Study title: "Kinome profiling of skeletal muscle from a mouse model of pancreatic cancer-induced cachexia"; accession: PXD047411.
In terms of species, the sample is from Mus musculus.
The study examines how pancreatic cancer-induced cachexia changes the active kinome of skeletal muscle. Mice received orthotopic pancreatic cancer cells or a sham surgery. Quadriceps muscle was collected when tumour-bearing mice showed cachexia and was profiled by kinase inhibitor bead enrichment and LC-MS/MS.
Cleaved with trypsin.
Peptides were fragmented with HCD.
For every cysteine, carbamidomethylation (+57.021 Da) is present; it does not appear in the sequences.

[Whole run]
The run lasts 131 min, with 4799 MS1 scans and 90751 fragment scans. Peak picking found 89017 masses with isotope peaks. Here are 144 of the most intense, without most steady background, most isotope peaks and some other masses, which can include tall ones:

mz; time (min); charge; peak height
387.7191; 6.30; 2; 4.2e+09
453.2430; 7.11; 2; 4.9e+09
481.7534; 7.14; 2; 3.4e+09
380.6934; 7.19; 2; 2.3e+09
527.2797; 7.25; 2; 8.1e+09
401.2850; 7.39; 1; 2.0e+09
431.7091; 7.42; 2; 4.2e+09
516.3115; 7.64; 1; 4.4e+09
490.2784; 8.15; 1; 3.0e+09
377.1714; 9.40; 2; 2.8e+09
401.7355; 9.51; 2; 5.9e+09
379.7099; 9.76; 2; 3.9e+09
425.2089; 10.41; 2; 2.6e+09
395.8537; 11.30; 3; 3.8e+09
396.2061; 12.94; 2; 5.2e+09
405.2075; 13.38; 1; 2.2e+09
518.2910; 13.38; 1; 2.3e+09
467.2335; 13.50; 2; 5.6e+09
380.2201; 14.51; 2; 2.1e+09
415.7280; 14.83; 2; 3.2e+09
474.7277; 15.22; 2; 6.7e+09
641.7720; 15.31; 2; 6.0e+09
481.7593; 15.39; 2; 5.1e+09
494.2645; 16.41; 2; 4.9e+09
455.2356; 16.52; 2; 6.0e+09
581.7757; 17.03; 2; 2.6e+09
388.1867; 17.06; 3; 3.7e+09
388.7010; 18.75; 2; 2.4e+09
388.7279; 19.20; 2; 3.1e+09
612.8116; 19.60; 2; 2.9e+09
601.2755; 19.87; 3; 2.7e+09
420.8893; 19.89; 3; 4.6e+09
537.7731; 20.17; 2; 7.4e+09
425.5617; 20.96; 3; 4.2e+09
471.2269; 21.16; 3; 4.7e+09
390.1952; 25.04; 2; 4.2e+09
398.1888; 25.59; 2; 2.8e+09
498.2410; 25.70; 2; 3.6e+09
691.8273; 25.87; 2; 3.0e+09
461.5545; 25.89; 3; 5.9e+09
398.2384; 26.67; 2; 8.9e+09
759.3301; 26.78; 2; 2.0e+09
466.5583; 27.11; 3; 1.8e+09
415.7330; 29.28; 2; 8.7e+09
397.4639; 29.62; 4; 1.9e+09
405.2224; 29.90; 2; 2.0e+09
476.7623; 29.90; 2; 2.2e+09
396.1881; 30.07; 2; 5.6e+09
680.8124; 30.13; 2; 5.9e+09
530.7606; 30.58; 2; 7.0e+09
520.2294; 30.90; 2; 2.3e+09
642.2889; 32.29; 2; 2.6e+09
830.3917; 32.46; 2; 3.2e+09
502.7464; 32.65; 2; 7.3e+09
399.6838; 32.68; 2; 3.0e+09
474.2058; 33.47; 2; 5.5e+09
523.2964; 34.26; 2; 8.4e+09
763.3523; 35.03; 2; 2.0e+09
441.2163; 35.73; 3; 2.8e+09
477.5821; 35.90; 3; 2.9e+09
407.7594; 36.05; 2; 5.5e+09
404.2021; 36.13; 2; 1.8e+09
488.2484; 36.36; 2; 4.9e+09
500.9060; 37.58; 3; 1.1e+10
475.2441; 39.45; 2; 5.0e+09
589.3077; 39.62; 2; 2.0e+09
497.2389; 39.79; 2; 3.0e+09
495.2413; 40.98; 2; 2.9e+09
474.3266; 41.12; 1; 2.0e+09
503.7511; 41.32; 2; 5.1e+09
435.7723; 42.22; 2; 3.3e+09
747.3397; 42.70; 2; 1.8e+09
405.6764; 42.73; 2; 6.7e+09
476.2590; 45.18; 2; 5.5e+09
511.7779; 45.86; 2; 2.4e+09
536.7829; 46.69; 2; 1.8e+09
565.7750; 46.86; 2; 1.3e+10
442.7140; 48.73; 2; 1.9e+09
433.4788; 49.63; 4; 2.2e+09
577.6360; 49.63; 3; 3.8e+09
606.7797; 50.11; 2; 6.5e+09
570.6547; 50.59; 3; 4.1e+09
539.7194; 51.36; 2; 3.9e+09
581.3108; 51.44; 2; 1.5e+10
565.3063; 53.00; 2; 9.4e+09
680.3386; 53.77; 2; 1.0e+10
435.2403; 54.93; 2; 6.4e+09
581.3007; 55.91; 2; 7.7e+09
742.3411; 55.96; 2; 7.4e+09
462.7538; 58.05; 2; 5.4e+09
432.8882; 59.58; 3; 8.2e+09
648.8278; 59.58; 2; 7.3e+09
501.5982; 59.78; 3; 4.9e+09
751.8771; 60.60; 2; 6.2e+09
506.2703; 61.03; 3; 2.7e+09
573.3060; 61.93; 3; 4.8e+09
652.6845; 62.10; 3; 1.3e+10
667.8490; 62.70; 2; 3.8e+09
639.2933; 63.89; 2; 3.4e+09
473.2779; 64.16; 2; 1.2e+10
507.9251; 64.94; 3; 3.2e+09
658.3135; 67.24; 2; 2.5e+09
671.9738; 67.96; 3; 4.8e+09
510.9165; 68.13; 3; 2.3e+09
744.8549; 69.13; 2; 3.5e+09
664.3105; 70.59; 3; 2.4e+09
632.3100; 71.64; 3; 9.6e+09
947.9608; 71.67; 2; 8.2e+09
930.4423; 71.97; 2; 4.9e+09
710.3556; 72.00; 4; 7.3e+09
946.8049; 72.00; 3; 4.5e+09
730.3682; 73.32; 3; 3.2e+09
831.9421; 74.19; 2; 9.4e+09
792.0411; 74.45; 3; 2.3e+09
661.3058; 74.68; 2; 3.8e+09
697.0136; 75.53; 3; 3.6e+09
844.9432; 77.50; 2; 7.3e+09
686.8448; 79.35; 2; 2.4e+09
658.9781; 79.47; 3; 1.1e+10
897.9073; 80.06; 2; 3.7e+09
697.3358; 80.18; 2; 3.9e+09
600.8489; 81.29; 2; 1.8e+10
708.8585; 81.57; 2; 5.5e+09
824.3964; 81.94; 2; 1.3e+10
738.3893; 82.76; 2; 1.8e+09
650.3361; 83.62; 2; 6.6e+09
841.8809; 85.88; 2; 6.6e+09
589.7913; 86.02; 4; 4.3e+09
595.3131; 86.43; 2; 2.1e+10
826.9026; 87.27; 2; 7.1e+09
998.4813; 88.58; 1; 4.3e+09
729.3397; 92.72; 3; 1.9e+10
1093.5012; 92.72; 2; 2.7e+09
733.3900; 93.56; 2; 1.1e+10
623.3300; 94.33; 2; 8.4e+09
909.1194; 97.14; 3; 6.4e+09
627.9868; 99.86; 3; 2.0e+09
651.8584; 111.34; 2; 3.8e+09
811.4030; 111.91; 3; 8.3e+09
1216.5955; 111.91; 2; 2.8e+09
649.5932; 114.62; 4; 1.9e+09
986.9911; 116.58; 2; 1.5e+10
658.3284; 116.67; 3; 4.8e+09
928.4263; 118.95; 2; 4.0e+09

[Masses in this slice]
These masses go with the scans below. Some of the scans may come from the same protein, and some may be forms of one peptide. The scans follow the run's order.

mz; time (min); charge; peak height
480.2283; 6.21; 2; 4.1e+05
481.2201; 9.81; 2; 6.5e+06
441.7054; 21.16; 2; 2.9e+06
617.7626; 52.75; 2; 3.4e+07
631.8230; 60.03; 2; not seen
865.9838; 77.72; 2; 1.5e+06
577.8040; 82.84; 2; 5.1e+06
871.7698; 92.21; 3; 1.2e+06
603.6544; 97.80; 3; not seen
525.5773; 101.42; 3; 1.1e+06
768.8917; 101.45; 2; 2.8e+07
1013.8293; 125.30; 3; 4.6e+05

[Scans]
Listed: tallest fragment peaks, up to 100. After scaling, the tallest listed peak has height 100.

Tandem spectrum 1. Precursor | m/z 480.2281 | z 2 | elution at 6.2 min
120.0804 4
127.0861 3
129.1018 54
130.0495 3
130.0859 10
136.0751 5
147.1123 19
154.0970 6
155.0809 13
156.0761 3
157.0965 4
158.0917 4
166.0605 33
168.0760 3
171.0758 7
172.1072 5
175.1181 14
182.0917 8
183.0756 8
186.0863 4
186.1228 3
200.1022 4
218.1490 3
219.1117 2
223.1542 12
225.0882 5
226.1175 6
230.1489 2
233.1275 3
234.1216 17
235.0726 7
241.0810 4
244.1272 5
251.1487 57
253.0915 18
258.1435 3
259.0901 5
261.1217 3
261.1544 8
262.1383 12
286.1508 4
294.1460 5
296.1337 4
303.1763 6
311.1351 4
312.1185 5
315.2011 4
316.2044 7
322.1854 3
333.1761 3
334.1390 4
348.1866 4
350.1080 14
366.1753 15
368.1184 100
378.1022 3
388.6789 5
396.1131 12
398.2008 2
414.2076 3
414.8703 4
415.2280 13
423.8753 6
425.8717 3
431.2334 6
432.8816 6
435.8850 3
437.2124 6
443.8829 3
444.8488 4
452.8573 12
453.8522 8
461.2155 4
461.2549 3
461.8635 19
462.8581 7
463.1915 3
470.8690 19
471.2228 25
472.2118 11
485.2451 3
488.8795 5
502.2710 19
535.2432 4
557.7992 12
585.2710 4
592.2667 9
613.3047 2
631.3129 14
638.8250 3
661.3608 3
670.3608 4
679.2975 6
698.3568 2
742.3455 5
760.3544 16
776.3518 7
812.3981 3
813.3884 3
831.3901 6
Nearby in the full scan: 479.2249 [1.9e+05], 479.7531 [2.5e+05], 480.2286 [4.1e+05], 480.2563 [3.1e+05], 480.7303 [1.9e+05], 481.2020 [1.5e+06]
Matched peaks:
471.2228,parent-18^2
502.2710,y4
760.3544,y6
631.3129,y5
175.1181,y1
182.0917,b2-18
183.0756,b2-17
303.1763,y2
831.3901,y7
431.2334,y3
172.1072,a2
742.3455,y6-18
312.1185,b3-17
286.1508,y2-17
158.0917,y1-17
311.1351,b3-18
200.1022,b2
414.2076,y3-17
813.3884,y7-18
485.2451,y4-17
613.3047,y5-18
Proposed peptides:
  QAEEAQQR, 0.99
Likely also present: QGPSGSSGER, 2+, precursor 481.22. Ions: b2 186.0863, y5 535.2432, y6 592.2667, y7 679.2975, y8 776.3518

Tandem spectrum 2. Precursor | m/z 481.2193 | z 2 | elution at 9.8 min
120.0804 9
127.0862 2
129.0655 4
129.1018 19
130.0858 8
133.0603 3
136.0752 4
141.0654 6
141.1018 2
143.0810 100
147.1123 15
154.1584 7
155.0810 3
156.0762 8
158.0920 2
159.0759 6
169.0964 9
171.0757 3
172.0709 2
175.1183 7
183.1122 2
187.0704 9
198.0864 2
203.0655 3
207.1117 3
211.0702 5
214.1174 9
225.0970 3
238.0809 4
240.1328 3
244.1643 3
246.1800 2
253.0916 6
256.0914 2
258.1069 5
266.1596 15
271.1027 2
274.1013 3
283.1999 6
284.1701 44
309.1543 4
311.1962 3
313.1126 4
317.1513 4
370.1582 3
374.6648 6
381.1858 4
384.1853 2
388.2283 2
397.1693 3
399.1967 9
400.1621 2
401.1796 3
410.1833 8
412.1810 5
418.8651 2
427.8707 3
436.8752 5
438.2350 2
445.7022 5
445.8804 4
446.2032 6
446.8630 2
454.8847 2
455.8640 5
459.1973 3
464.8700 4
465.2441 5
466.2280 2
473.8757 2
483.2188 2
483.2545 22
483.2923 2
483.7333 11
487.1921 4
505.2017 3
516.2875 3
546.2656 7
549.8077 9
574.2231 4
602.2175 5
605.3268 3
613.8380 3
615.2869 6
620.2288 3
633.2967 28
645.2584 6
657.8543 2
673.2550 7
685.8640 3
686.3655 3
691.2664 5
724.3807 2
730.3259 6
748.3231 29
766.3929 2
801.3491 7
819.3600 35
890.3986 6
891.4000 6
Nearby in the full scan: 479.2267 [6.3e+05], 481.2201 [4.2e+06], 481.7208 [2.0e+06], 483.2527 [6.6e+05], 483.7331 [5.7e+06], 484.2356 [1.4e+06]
Matched peaks:
143.0810,b2
284.1701,y2
819.3600,y7
748.3231,y6
633.2967,y5
129.1018,y1-18
266.1596,y2-18
147.1123,y1
399.1967,y3
187.0704,AD internal
214.1174,b3
120.0804,imm(F)
130.0858,y1-17
410.1833,y7^2
801.3491,y7-18
546.2656,y4
253.0916,DH internal
891.4000,y8 13C
159.0759,AD-28 internal
446.2032,y8^2 13C
890.3986,y8
374.6648,y6^2
615.2869,y5-18
445.7022,y8^2
258.1069,AAD internal
317.1513,y5^2
487.1921,SFDH internal
381.1858,y3-18
401.1796,y7-18^2
225.0970,DH-28 internal
274.1013,ADS internal
203.0655,DS internal
256.0914,ADS-18 internal
400.1621,FDH internal
Proposed peptides:
  AAADSFDHK, 0.99

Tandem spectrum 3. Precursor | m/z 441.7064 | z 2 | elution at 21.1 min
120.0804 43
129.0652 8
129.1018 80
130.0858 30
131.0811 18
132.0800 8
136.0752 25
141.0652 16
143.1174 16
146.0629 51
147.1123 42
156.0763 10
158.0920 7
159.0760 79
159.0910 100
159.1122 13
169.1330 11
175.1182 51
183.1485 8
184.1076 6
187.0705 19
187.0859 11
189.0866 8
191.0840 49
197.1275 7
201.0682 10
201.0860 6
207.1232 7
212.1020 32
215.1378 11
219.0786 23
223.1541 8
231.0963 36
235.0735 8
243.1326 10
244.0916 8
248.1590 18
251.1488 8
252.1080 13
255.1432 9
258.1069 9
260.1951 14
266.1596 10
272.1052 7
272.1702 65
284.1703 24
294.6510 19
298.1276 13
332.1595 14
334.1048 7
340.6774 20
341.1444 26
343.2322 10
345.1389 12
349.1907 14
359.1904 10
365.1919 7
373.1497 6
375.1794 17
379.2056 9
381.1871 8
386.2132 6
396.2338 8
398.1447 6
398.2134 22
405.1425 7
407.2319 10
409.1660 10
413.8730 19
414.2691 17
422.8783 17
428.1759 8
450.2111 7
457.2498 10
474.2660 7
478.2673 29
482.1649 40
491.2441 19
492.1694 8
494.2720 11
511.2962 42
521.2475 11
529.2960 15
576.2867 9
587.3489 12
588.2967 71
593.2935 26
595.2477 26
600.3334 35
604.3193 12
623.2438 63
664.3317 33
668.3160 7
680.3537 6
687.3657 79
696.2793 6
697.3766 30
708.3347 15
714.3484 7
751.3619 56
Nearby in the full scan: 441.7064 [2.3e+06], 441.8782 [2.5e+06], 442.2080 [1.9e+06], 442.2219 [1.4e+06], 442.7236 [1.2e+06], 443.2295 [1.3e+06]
Matched peaks:
129.1018,y1-18
687.3657,y7-64
751.3619,y7
191.0840,a2
147.1123,y1
600.3334,y6-64
664.3317,y6
130.0858,y1-17
478.2673,y4
593.2935,y5
219.0786,b2
414.2691,y4-64
529.2960,y5-64
260.1951,y2
407.2319,y3
343.2322,y3-64
201.0682,b2-18
405.1425,b4
272.1052,b3-18
Proposed peptides:
  MSADAM[+15.9949]LK, 0.99

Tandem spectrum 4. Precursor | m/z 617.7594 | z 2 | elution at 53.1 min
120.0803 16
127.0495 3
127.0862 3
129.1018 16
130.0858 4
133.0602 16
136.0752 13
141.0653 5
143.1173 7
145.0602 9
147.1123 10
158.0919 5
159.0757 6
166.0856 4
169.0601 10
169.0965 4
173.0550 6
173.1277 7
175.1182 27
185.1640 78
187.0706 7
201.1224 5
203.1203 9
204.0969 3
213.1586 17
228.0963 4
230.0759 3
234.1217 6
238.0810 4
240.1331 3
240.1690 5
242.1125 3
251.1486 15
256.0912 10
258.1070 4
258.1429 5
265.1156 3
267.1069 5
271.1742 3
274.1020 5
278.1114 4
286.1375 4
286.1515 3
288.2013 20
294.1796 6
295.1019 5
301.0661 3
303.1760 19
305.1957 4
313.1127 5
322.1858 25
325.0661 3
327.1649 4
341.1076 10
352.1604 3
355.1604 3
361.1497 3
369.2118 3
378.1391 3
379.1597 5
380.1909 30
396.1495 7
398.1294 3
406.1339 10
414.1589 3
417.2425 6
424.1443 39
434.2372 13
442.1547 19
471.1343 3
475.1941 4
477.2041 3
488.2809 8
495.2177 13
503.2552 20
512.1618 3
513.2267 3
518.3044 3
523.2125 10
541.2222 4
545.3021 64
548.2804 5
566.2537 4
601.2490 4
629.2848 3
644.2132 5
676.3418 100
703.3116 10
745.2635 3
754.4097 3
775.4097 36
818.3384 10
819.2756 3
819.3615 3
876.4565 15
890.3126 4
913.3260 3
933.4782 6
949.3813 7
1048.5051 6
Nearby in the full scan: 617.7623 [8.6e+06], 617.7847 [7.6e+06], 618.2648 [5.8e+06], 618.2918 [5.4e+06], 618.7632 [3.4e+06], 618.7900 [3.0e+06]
Matched peaks:
175.1182,y1
322.1858,y2
120.0803,imm(F)
818.3384,y6
703.3116,y5
145.0602,a2
949.3813,y7
173.0550,b2
158.0919,y1-17
258.1429,a3
475.1941,y7^2
286.1375,b3
566.2537,y4
352.1604,y5^2
913.3260,b8
Proposed peptides:
  N[+0.9840]GLMDHEDFR, 0.85

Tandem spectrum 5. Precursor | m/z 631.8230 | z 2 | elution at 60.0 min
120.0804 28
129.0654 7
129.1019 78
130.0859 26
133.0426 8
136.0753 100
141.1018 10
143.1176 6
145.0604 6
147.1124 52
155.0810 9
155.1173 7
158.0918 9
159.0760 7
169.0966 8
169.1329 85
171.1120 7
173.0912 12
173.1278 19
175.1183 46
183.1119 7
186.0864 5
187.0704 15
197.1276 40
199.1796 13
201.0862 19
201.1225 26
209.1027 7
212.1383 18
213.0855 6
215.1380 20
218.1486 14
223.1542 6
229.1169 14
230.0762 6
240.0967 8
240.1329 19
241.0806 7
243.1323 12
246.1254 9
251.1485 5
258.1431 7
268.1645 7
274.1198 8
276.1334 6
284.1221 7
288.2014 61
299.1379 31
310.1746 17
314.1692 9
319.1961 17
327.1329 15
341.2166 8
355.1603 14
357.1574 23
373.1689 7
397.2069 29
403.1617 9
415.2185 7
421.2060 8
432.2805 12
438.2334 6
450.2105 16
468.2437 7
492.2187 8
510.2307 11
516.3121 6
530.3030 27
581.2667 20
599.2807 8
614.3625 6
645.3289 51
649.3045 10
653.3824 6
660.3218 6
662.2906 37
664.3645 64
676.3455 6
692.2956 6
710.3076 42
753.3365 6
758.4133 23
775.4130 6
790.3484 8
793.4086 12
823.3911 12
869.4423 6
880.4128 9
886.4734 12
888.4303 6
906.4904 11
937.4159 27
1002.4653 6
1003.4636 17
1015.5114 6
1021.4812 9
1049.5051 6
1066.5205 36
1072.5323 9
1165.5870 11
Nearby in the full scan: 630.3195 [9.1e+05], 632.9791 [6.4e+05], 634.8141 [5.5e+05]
Matched peaks:
136.0753,imm(Y)
169.1329,a2
129.1019,y1-18
664.3645,y6
147.1124,y1
197.1276,b2
1066.5205,y9
397.2069,y3
130.0859,y1-17
357.1574,b3
240.1329,GIS-18 internal
310.1746,y2
793.4086,y7
1165.5870,y10
906.4904,y8
403.1617,CLE internal
599.2807,b5
133.0426,imm(C(cam))
421.2060,GISY internal
284.1221,EPG internal
258.1431,GIS internal
268.1645,PGI internal
Proposed peptides:
  PVCLEPGISYK, 0.99

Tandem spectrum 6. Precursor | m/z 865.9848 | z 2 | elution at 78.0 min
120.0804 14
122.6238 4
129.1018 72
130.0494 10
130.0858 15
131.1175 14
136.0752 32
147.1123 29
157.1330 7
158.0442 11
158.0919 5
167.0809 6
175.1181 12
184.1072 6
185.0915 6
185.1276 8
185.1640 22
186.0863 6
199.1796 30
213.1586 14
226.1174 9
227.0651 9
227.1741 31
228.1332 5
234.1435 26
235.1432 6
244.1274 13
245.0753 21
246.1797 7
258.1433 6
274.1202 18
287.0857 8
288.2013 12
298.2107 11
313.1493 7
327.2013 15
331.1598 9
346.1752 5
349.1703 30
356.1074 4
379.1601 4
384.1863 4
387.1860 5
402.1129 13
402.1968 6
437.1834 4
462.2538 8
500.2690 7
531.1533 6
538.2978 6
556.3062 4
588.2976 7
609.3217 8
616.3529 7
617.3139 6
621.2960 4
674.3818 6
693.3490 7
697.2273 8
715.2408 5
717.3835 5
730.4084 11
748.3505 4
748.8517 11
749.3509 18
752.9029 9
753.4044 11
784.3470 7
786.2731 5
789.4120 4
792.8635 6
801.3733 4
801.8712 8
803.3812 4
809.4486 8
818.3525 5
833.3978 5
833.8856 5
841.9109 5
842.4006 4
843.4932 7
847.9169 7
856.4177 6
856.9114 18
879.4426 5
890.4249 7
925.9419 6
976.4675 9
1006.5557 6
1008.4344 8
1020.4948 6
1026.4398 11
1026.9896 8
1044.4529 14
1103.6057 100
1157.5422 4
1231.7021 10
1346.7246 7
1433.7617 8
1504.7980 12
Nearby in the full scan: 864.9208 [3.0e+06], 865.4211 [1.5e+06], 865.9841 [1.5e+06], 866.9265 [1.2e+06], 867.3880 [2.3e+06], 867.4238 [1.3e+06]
Matched peaks:
1103.6057,y9
136.0752,imm(Y)
227.1741,b2
199.1796,a2
175.1181,y1
288.2013,y2
1504.7980,y13
298.2107,b3
730.4084,y6
753.4044,y13^2 13C
1231.7021,y10
752.9029,y13^2
331.1598,SDK internal
809.4486,y14^2
1433.7617,y12
313.1493,SDK-18 internal
616.3529,y10^2
1346.7246,y11
500.2690,b5
843.4932,y7
1006.5557,y8
402.1968,ASDK internal
158.0919,y1-17
387.1860,LASD internal
717.3835,y12^2
Proposed peptides:
  ILASDKPYILAEELR, 0.99

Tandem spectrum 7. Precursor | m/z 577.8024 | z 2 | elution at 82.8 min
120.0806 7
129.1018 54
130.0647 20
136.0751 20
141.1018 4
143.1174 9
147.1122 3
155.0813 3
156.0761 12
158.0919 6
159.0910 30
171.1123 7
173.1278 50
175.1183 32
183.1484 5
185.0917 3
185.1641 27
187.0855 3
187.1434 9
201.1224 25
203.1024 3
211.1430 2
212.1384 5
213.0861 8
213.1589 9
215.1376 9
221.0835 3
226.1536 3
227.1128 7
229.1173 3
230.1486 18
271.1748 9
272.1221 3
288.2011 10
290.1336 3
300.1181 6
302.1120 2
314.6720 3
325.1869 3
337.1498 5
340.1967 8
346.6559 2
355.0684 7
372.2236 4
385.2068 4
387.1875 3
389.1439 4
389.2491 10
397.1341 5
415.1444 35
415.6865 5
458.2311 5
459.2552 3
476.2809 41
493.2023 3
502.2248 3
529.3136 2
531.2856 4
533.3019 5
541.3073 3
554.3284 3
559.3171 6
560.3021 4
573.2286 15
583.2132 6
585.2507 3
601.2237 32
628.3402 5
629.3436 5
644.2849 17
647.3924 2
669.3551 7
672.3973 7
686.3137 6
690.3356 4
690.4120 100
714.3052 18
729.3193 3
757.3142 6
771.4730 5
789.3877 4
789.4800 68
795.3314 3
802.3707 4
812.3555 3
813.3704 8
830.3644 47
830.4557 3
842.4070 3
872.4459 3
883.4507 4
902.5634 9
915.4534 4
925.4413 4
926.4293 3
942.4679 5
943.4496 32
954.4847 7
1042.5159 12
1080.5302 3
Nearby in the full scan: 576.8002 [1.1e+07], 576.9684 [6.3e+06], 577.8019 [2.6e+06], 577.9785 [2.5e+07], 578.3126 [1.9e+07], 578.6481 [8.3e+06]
Matched peaks:
173.1278,a2
201.1224,b2
156.0761,y1
340.1967,y3
669.3551,y6
227.1128,y2
954.4847,y9
883.4507,y8
387.1875,b4
554.3284,y5
Proposed peptides:
  SLADVDTILAH, 0.85

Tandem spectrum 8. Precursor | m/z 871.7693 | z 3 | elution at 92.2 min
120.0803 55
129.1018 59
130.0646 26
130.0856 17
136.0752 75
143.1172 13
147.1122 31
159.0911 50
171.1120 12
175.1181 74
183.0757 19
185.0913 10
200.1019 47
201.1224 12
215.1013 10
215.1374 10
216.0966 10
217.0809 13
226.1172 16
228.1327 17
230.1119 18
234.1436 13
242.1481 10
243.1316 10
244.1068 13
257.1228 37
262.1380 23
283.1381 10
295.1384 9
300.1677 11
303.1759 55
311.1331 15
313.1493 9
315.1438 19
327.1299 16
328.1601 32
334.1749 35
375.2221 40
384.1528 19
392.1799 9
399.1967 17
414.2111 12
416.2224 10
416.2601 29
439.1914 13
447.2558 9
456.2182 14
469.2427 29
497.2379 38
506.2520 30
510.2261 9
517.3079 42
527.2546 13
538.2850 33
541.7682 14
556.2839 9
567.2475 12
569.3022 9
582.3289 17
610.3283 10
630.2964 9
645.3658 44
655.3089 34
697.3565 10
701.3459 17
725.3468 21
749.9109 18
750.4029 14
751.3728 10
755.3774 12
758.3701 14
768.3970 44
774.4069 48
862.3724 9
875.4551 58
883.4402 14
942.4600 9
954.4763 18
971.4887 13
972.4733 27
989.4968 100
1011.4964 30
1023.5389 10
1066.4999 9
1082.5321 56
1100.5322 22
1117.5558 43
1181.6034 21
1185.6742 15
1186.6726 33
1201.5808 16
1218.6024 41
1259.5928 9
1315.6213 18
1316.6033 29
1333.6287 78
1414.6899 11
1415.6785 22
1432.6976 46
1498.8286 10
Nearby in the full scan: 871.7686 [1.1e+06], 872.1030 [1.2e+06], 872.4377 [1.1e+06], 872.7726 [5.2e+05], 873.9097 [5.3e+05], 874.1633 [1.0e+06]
Matched peaks:
989.4968,y8
1333.6287,y11
175.1181,y1
875.4551,y7
1082.5321,b12
303.1759,y2
159.0911,imm(W)
774.4069,y6
200.1019,b2
1432.6976,y12
768.3970,b9
645.3658,y5
1117.5558,y9
517.3079,y4
1218.6024,y10
257.1228,b3
655.3089,b8
328.1601,b4
1011.4964,b11
1316.6033,y11-17
416.2601,y3
972.4733,y8-17
1100.5322,y9-17
1415.6785,y12-17
1181.6034,b13
183.0757,b2-17
315.1438,WGA internal
1315.6213,y11-18
230.1119,TQ internal
954.4763,b10
399.1967,b5
228.1327,GAV internal
1201.5808,y10-17
311.1331,b4-17
971.4887,y8-18
527.2546,b6
143.1172,AV-28 internal
244.1068,WG internal
217.0809,DT internal
414.2111,WGAV internal
567.2475,b7-17
171.1120,AV internal
300.1677,a4
1414.6899,y12-18
242.1481,LQ internal
215.1013,VD internal
216.0966,NT internal
215.1374,TL internal
751.3728,b9-17
510.2261,b6-17
Proposed peptides:
  AQGAAQGAIWGAVVDTQNTEQTLQR, 0.99

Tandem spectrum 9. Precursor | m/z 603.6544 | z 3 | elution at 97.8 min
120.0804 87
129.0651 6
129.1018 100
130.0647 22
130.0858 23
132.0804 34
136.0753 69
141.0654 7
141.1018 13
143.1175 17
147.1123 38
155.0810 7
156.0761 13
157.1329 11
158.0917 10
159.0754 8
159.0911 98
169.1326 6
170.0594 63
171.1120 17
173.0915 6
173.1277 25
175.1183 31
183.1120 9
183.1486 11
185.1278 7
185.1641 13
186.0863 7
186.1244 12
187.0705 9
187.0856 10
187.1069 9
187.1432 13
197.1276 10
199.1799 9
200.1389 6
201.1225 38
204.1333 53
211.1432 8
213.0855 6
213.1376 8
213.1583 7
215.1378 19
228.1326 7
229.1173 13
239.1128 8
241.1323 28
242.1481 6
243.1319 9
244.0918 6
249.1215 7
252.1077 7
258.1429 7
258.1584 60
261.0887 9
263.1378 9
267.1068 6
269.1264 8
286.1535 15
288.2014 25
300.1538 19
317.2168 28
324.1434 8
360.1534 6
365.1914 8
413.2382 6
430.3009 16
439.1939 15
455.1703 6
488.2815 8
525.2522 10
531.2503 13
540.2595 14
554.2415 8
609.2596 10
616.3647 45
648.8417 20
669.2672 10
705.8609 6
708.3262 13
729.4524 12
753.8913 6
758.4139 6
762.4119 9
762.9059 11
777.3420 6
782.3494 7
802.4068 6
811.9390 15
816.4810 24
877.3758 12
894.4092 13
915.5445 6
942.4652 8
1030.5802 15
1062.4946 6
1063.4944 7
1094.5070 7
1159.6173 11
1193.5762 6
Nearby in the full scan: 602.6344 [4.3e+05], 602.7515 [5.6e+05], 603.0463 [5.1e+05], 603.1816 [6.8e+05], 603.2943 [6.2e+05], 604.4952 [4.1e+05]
Matched peaks:
129.1018,y1-18
159.0911,imm(W)
258.1584,a2
204.1333,y2
616.3647,y6
147.1123,y1
317.2168,y3
816.4810,y8
130.0858,y1-17
648.8417,y12^2
300.1538,LGE internal
430.3009,y4
439.1939,b7-17^2
1030.5802,y10
286.1535,b2
811.9390,y15^2
894.4092,b7
877.3758,b7-17
186.1244,y2-18
729.4524,y7
1159.6173,y11
762.4119,y14^2
187.1069,y2-17
365.1914,LNH internal
258.1429,SLG internal
1063.4944,b9-17
753.8913,y14-17^2
915.5445,y9
705.8609,y13^2
413.2382,LGEL internal
1062.4946,b9-18
Proposed peptides:
  WVLNHEDVSLGELLGK, 0.99

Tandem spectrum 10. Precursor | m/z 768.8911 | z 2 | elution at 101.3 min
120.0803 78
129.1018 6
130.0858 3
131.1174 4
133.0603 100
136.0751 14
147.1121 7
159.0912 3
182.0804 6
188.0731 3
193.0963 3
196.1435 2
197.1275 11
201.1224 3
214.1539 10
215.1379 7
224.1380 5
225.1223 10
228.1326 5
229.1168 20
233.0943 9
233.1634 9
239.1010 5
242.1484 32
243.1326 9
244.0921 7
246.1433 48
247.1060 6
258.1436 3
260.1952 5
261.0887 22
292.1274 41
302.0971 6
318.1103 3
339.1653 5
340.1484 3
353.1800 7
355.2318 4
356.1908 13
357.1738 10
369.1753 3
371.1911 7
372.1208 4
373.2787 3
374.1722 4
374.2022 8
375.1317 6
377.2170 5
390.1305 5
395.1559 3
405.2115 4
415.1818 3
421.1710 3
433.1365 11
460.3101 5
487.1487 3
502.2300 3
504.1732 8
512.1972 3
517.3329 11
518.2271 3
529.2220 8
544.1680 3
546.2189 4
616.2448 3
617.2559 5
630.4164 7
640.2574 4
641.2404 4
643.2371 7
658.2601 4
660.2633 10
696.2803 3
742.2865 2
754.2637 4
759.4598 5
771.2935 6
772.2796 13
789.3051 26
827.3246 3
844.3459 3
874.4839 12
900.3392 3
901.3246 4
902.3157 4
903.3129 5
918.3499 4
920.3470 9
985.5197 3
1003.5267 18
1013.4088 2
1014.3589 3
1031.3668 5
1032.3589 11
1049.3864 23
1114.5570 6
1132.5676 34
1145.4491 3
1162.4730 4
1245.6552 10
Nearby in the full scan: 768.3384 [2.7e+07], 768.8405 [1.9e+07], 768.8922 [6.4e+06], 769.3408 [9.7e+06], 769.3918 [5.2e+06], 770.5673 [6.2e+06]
Matched peaks:
120.0803,imm(F)
292.1274,b3
1132.5676,y10
1003.5267,y9
874.4839,y8
517.3329,y5
1245.6552,y11
147.1121,y1
630.4164,y6
1114.5570,y10-18
129.1018,y1-18
260.1952,y2
759.4598,y7
377.2170,a4
460.3101,y4
405.2115,b4
985.5197,y9-18
415.1818,DELG internal
130.0858,y1-17
373.2787,y3
258.1436,LGS internal
Proposed peptides:
  SGFIEEDELGSILK, 0.99

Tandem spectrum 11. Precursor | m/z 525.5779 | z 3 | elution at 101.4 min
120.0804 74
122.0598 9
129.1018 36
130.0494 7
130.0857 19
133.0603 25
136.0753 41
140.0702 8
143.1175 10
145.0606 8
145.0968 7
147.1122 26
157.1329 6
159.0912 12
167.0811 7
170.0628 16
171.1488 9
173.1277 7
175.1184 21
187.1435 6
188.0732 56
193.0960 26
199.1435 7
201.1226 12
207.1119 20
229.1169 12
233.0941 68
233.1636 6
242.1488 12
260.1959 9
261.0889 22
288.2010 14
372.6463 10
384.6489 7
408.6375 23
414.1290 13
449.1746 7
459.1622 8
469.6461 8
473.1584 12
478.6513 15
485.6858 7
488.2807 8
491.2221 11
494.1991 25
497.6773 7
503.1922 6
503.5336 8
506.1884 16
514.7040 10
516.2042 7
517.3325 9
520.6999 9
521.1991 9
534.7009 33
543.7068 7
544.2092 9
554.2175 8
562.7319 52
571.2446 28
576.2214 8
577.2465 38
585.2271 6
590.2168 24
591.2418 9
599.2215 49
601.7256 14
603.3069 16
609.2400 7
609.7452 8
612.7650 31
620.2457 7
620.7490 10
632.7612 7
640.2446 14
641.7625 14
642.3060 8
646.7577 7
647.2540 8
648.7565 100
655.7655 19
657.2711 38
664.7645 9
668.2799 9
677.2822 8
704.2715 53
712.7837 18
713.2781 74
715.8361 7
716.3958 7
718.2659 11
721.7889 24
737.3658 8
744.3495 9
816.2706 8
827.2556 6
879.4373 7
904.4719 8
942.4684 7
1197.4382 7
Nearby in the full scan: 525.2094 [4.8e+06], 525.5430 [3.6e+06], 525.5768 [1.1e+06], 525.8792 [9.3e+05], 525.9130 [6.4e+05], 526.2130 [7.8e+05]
Matched peaks:
120.0804,imm(F)
577.2465,y10-17^2
129.1018,y1-18
147.1122,y1
130.0857,y1-17
260.1959,y2
517.3325,y5
744.3495,y13^2
145.0606,b2
816.2706,b7
642.3060,y11^2
715.8361,y12^2
187.1435,y3^2
Proposed peptides:
  SGFIEEDELGSILK, carrying a calcium ion in place of two protons (+37.947 Da) at an undetermined site, 0.40

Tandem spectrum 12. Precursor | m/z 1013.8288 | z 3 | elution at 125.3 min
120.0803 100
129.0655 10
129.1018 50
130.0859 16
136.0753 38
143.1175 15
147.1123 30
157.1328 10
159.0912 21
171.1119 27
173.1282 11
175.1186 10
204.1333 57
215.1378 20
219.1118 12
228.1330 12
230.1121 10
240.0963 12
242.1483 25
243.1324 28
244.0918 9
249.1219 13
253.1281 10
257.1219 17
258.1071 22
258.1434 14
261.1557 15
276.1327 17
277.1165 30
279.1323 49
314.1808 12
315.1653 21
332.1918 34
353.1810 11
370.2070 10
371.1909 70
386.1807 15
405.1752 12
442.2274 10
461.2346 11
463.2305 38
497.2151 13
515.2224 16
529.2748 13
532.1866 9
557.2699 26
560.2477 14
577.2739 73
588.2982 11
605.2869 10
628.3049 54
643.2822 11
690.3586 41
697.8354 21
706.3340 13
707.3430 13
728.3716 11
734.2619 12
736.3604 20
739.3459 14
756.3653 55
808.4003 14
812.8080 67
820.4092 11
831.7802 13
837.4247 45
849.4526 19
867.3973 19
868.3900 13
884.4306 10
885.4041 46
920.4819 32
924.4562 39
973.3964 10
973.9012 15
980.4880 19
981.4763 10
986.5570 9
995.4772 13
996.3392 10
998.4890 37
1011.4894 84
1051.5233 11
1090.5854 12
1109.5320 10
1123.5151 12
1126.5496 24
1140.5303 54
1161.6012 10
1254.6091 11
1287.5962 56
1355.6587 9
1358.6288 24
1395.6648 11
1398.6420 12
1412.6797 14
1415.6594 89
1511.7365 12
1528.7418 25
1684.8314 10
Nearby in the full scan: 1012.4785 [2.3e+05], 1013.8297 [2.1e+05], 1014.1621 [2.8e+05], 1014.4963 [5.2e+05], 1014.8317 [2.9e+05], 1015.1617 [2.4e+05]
Matched peaks:
120.0803,imm(F)
1415.6594,y13
1011.4894,y9
577.2739,y5
371.1909,b3
204.1333,y2
1287.5962,y11
756.3653,b6
1140.5303,y10
628.3049,b5
129.1018,y1-18
885.4041,b7
837.4247,y7
690.3586,y6
924.4562,y8
463.2305,y4
998.4890,b8
332.1918,y3
277.1165,FE internal
147.1123,y1
243.1324,b2
171.1119,LG internal
557.2699,b4
242.1483,LQ internal
1528.7418,y14
1126.5496,b9
1358.6288,y12
258.1071,EQ internal
159.0912,imm(W)
315.1653,y3-17
215.1378,a2
980.4880,b8-18
867.3973,b7-18
257.1219,QQ internal
276.1327,GAF internal
515.2224,EQWA internal
130.0859,y1-17
143.1175,LG-28 internal
386.1807,QWA internal
258.1434,TGV internal
1412.6797,b12
560.2477,y5-17
529.2748,a4
249.1219,FE-28 internal
228.1330,LN internal
314.1808,y3-18
1511.7365,b13
405.1752,GAFE internal
219.1118,AF internal
240.0963,EQ-18 internal
1398.6420,y13-17
1254.6091,b10
728.3716,a6
353.1810,b3-18
442.2274,AQEL internal
370.2070,LQQ internal
884.4306,y17-18^2
129.0655,GA internal
1684.8314,y16
230.1121,QT internal
1355.6587,b11
Proposed peptides:
  LEQWAQELQQTGVLGAFESSFLNMQGK, 0.99

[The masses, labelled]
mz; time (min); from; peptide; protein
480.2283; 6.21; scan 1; QAEEAQQR; Lamb2
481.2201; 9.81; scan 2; AAADSFDHK; Pvalb
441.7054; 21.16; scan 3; MSADAM[+15.9949]LK; Tnni2
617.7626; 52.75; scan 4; N[+0.9840]GLMDHEDFR; Actn2
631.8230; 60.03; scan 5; PVCLEPGISYK; Lamb2
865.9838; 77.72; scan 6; ILASDKPYILAEELR; Actn2
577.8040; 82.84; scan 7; SLADVDTILAH; Lamb2
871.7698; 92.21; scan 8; AQGAAQGAIWGAVVDTQNTEQTLQR; Lamb2
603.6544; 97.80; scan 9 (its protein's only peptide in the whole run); WVLNHEDVSLGELLGK; Fer (rests on one peptide)
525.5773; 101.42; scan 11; SGFIEEDELGSILK with a calcium ion in place of two protons (+37.947 Da); the site is not settled (only a guess); Pvalb, if the peptide is right
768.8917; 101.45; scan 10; SGFIEEDELGSILK; Pvalb
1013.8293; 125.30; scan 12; LEQWAQELQQTGVLGAFESSFLNMQGK; Lamb2

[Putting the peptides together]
- Scans 1, 5, 7, 8 and 12: 5 peptides of Laminin subunit beta-2 (Lamb2, Q61292). These scans cover residues 683-693, 1212-1238, 1484-1491, 1566-1576 and 1618-1642 of its 1799 residues.
- Scans 2 and 10: 2 peptides of Parvalbumin alpha (Pvalb, P32848). These scans cover residues 20-28 and 56-69 of its 110 residues. Scan 11 may belong here too.
- Scans 4 and 6: 2 peptides of Alpha-actinin-2 (Actn2, Q9JI91). These scans cover residues 770-779 and 837-851 of its 894 residues.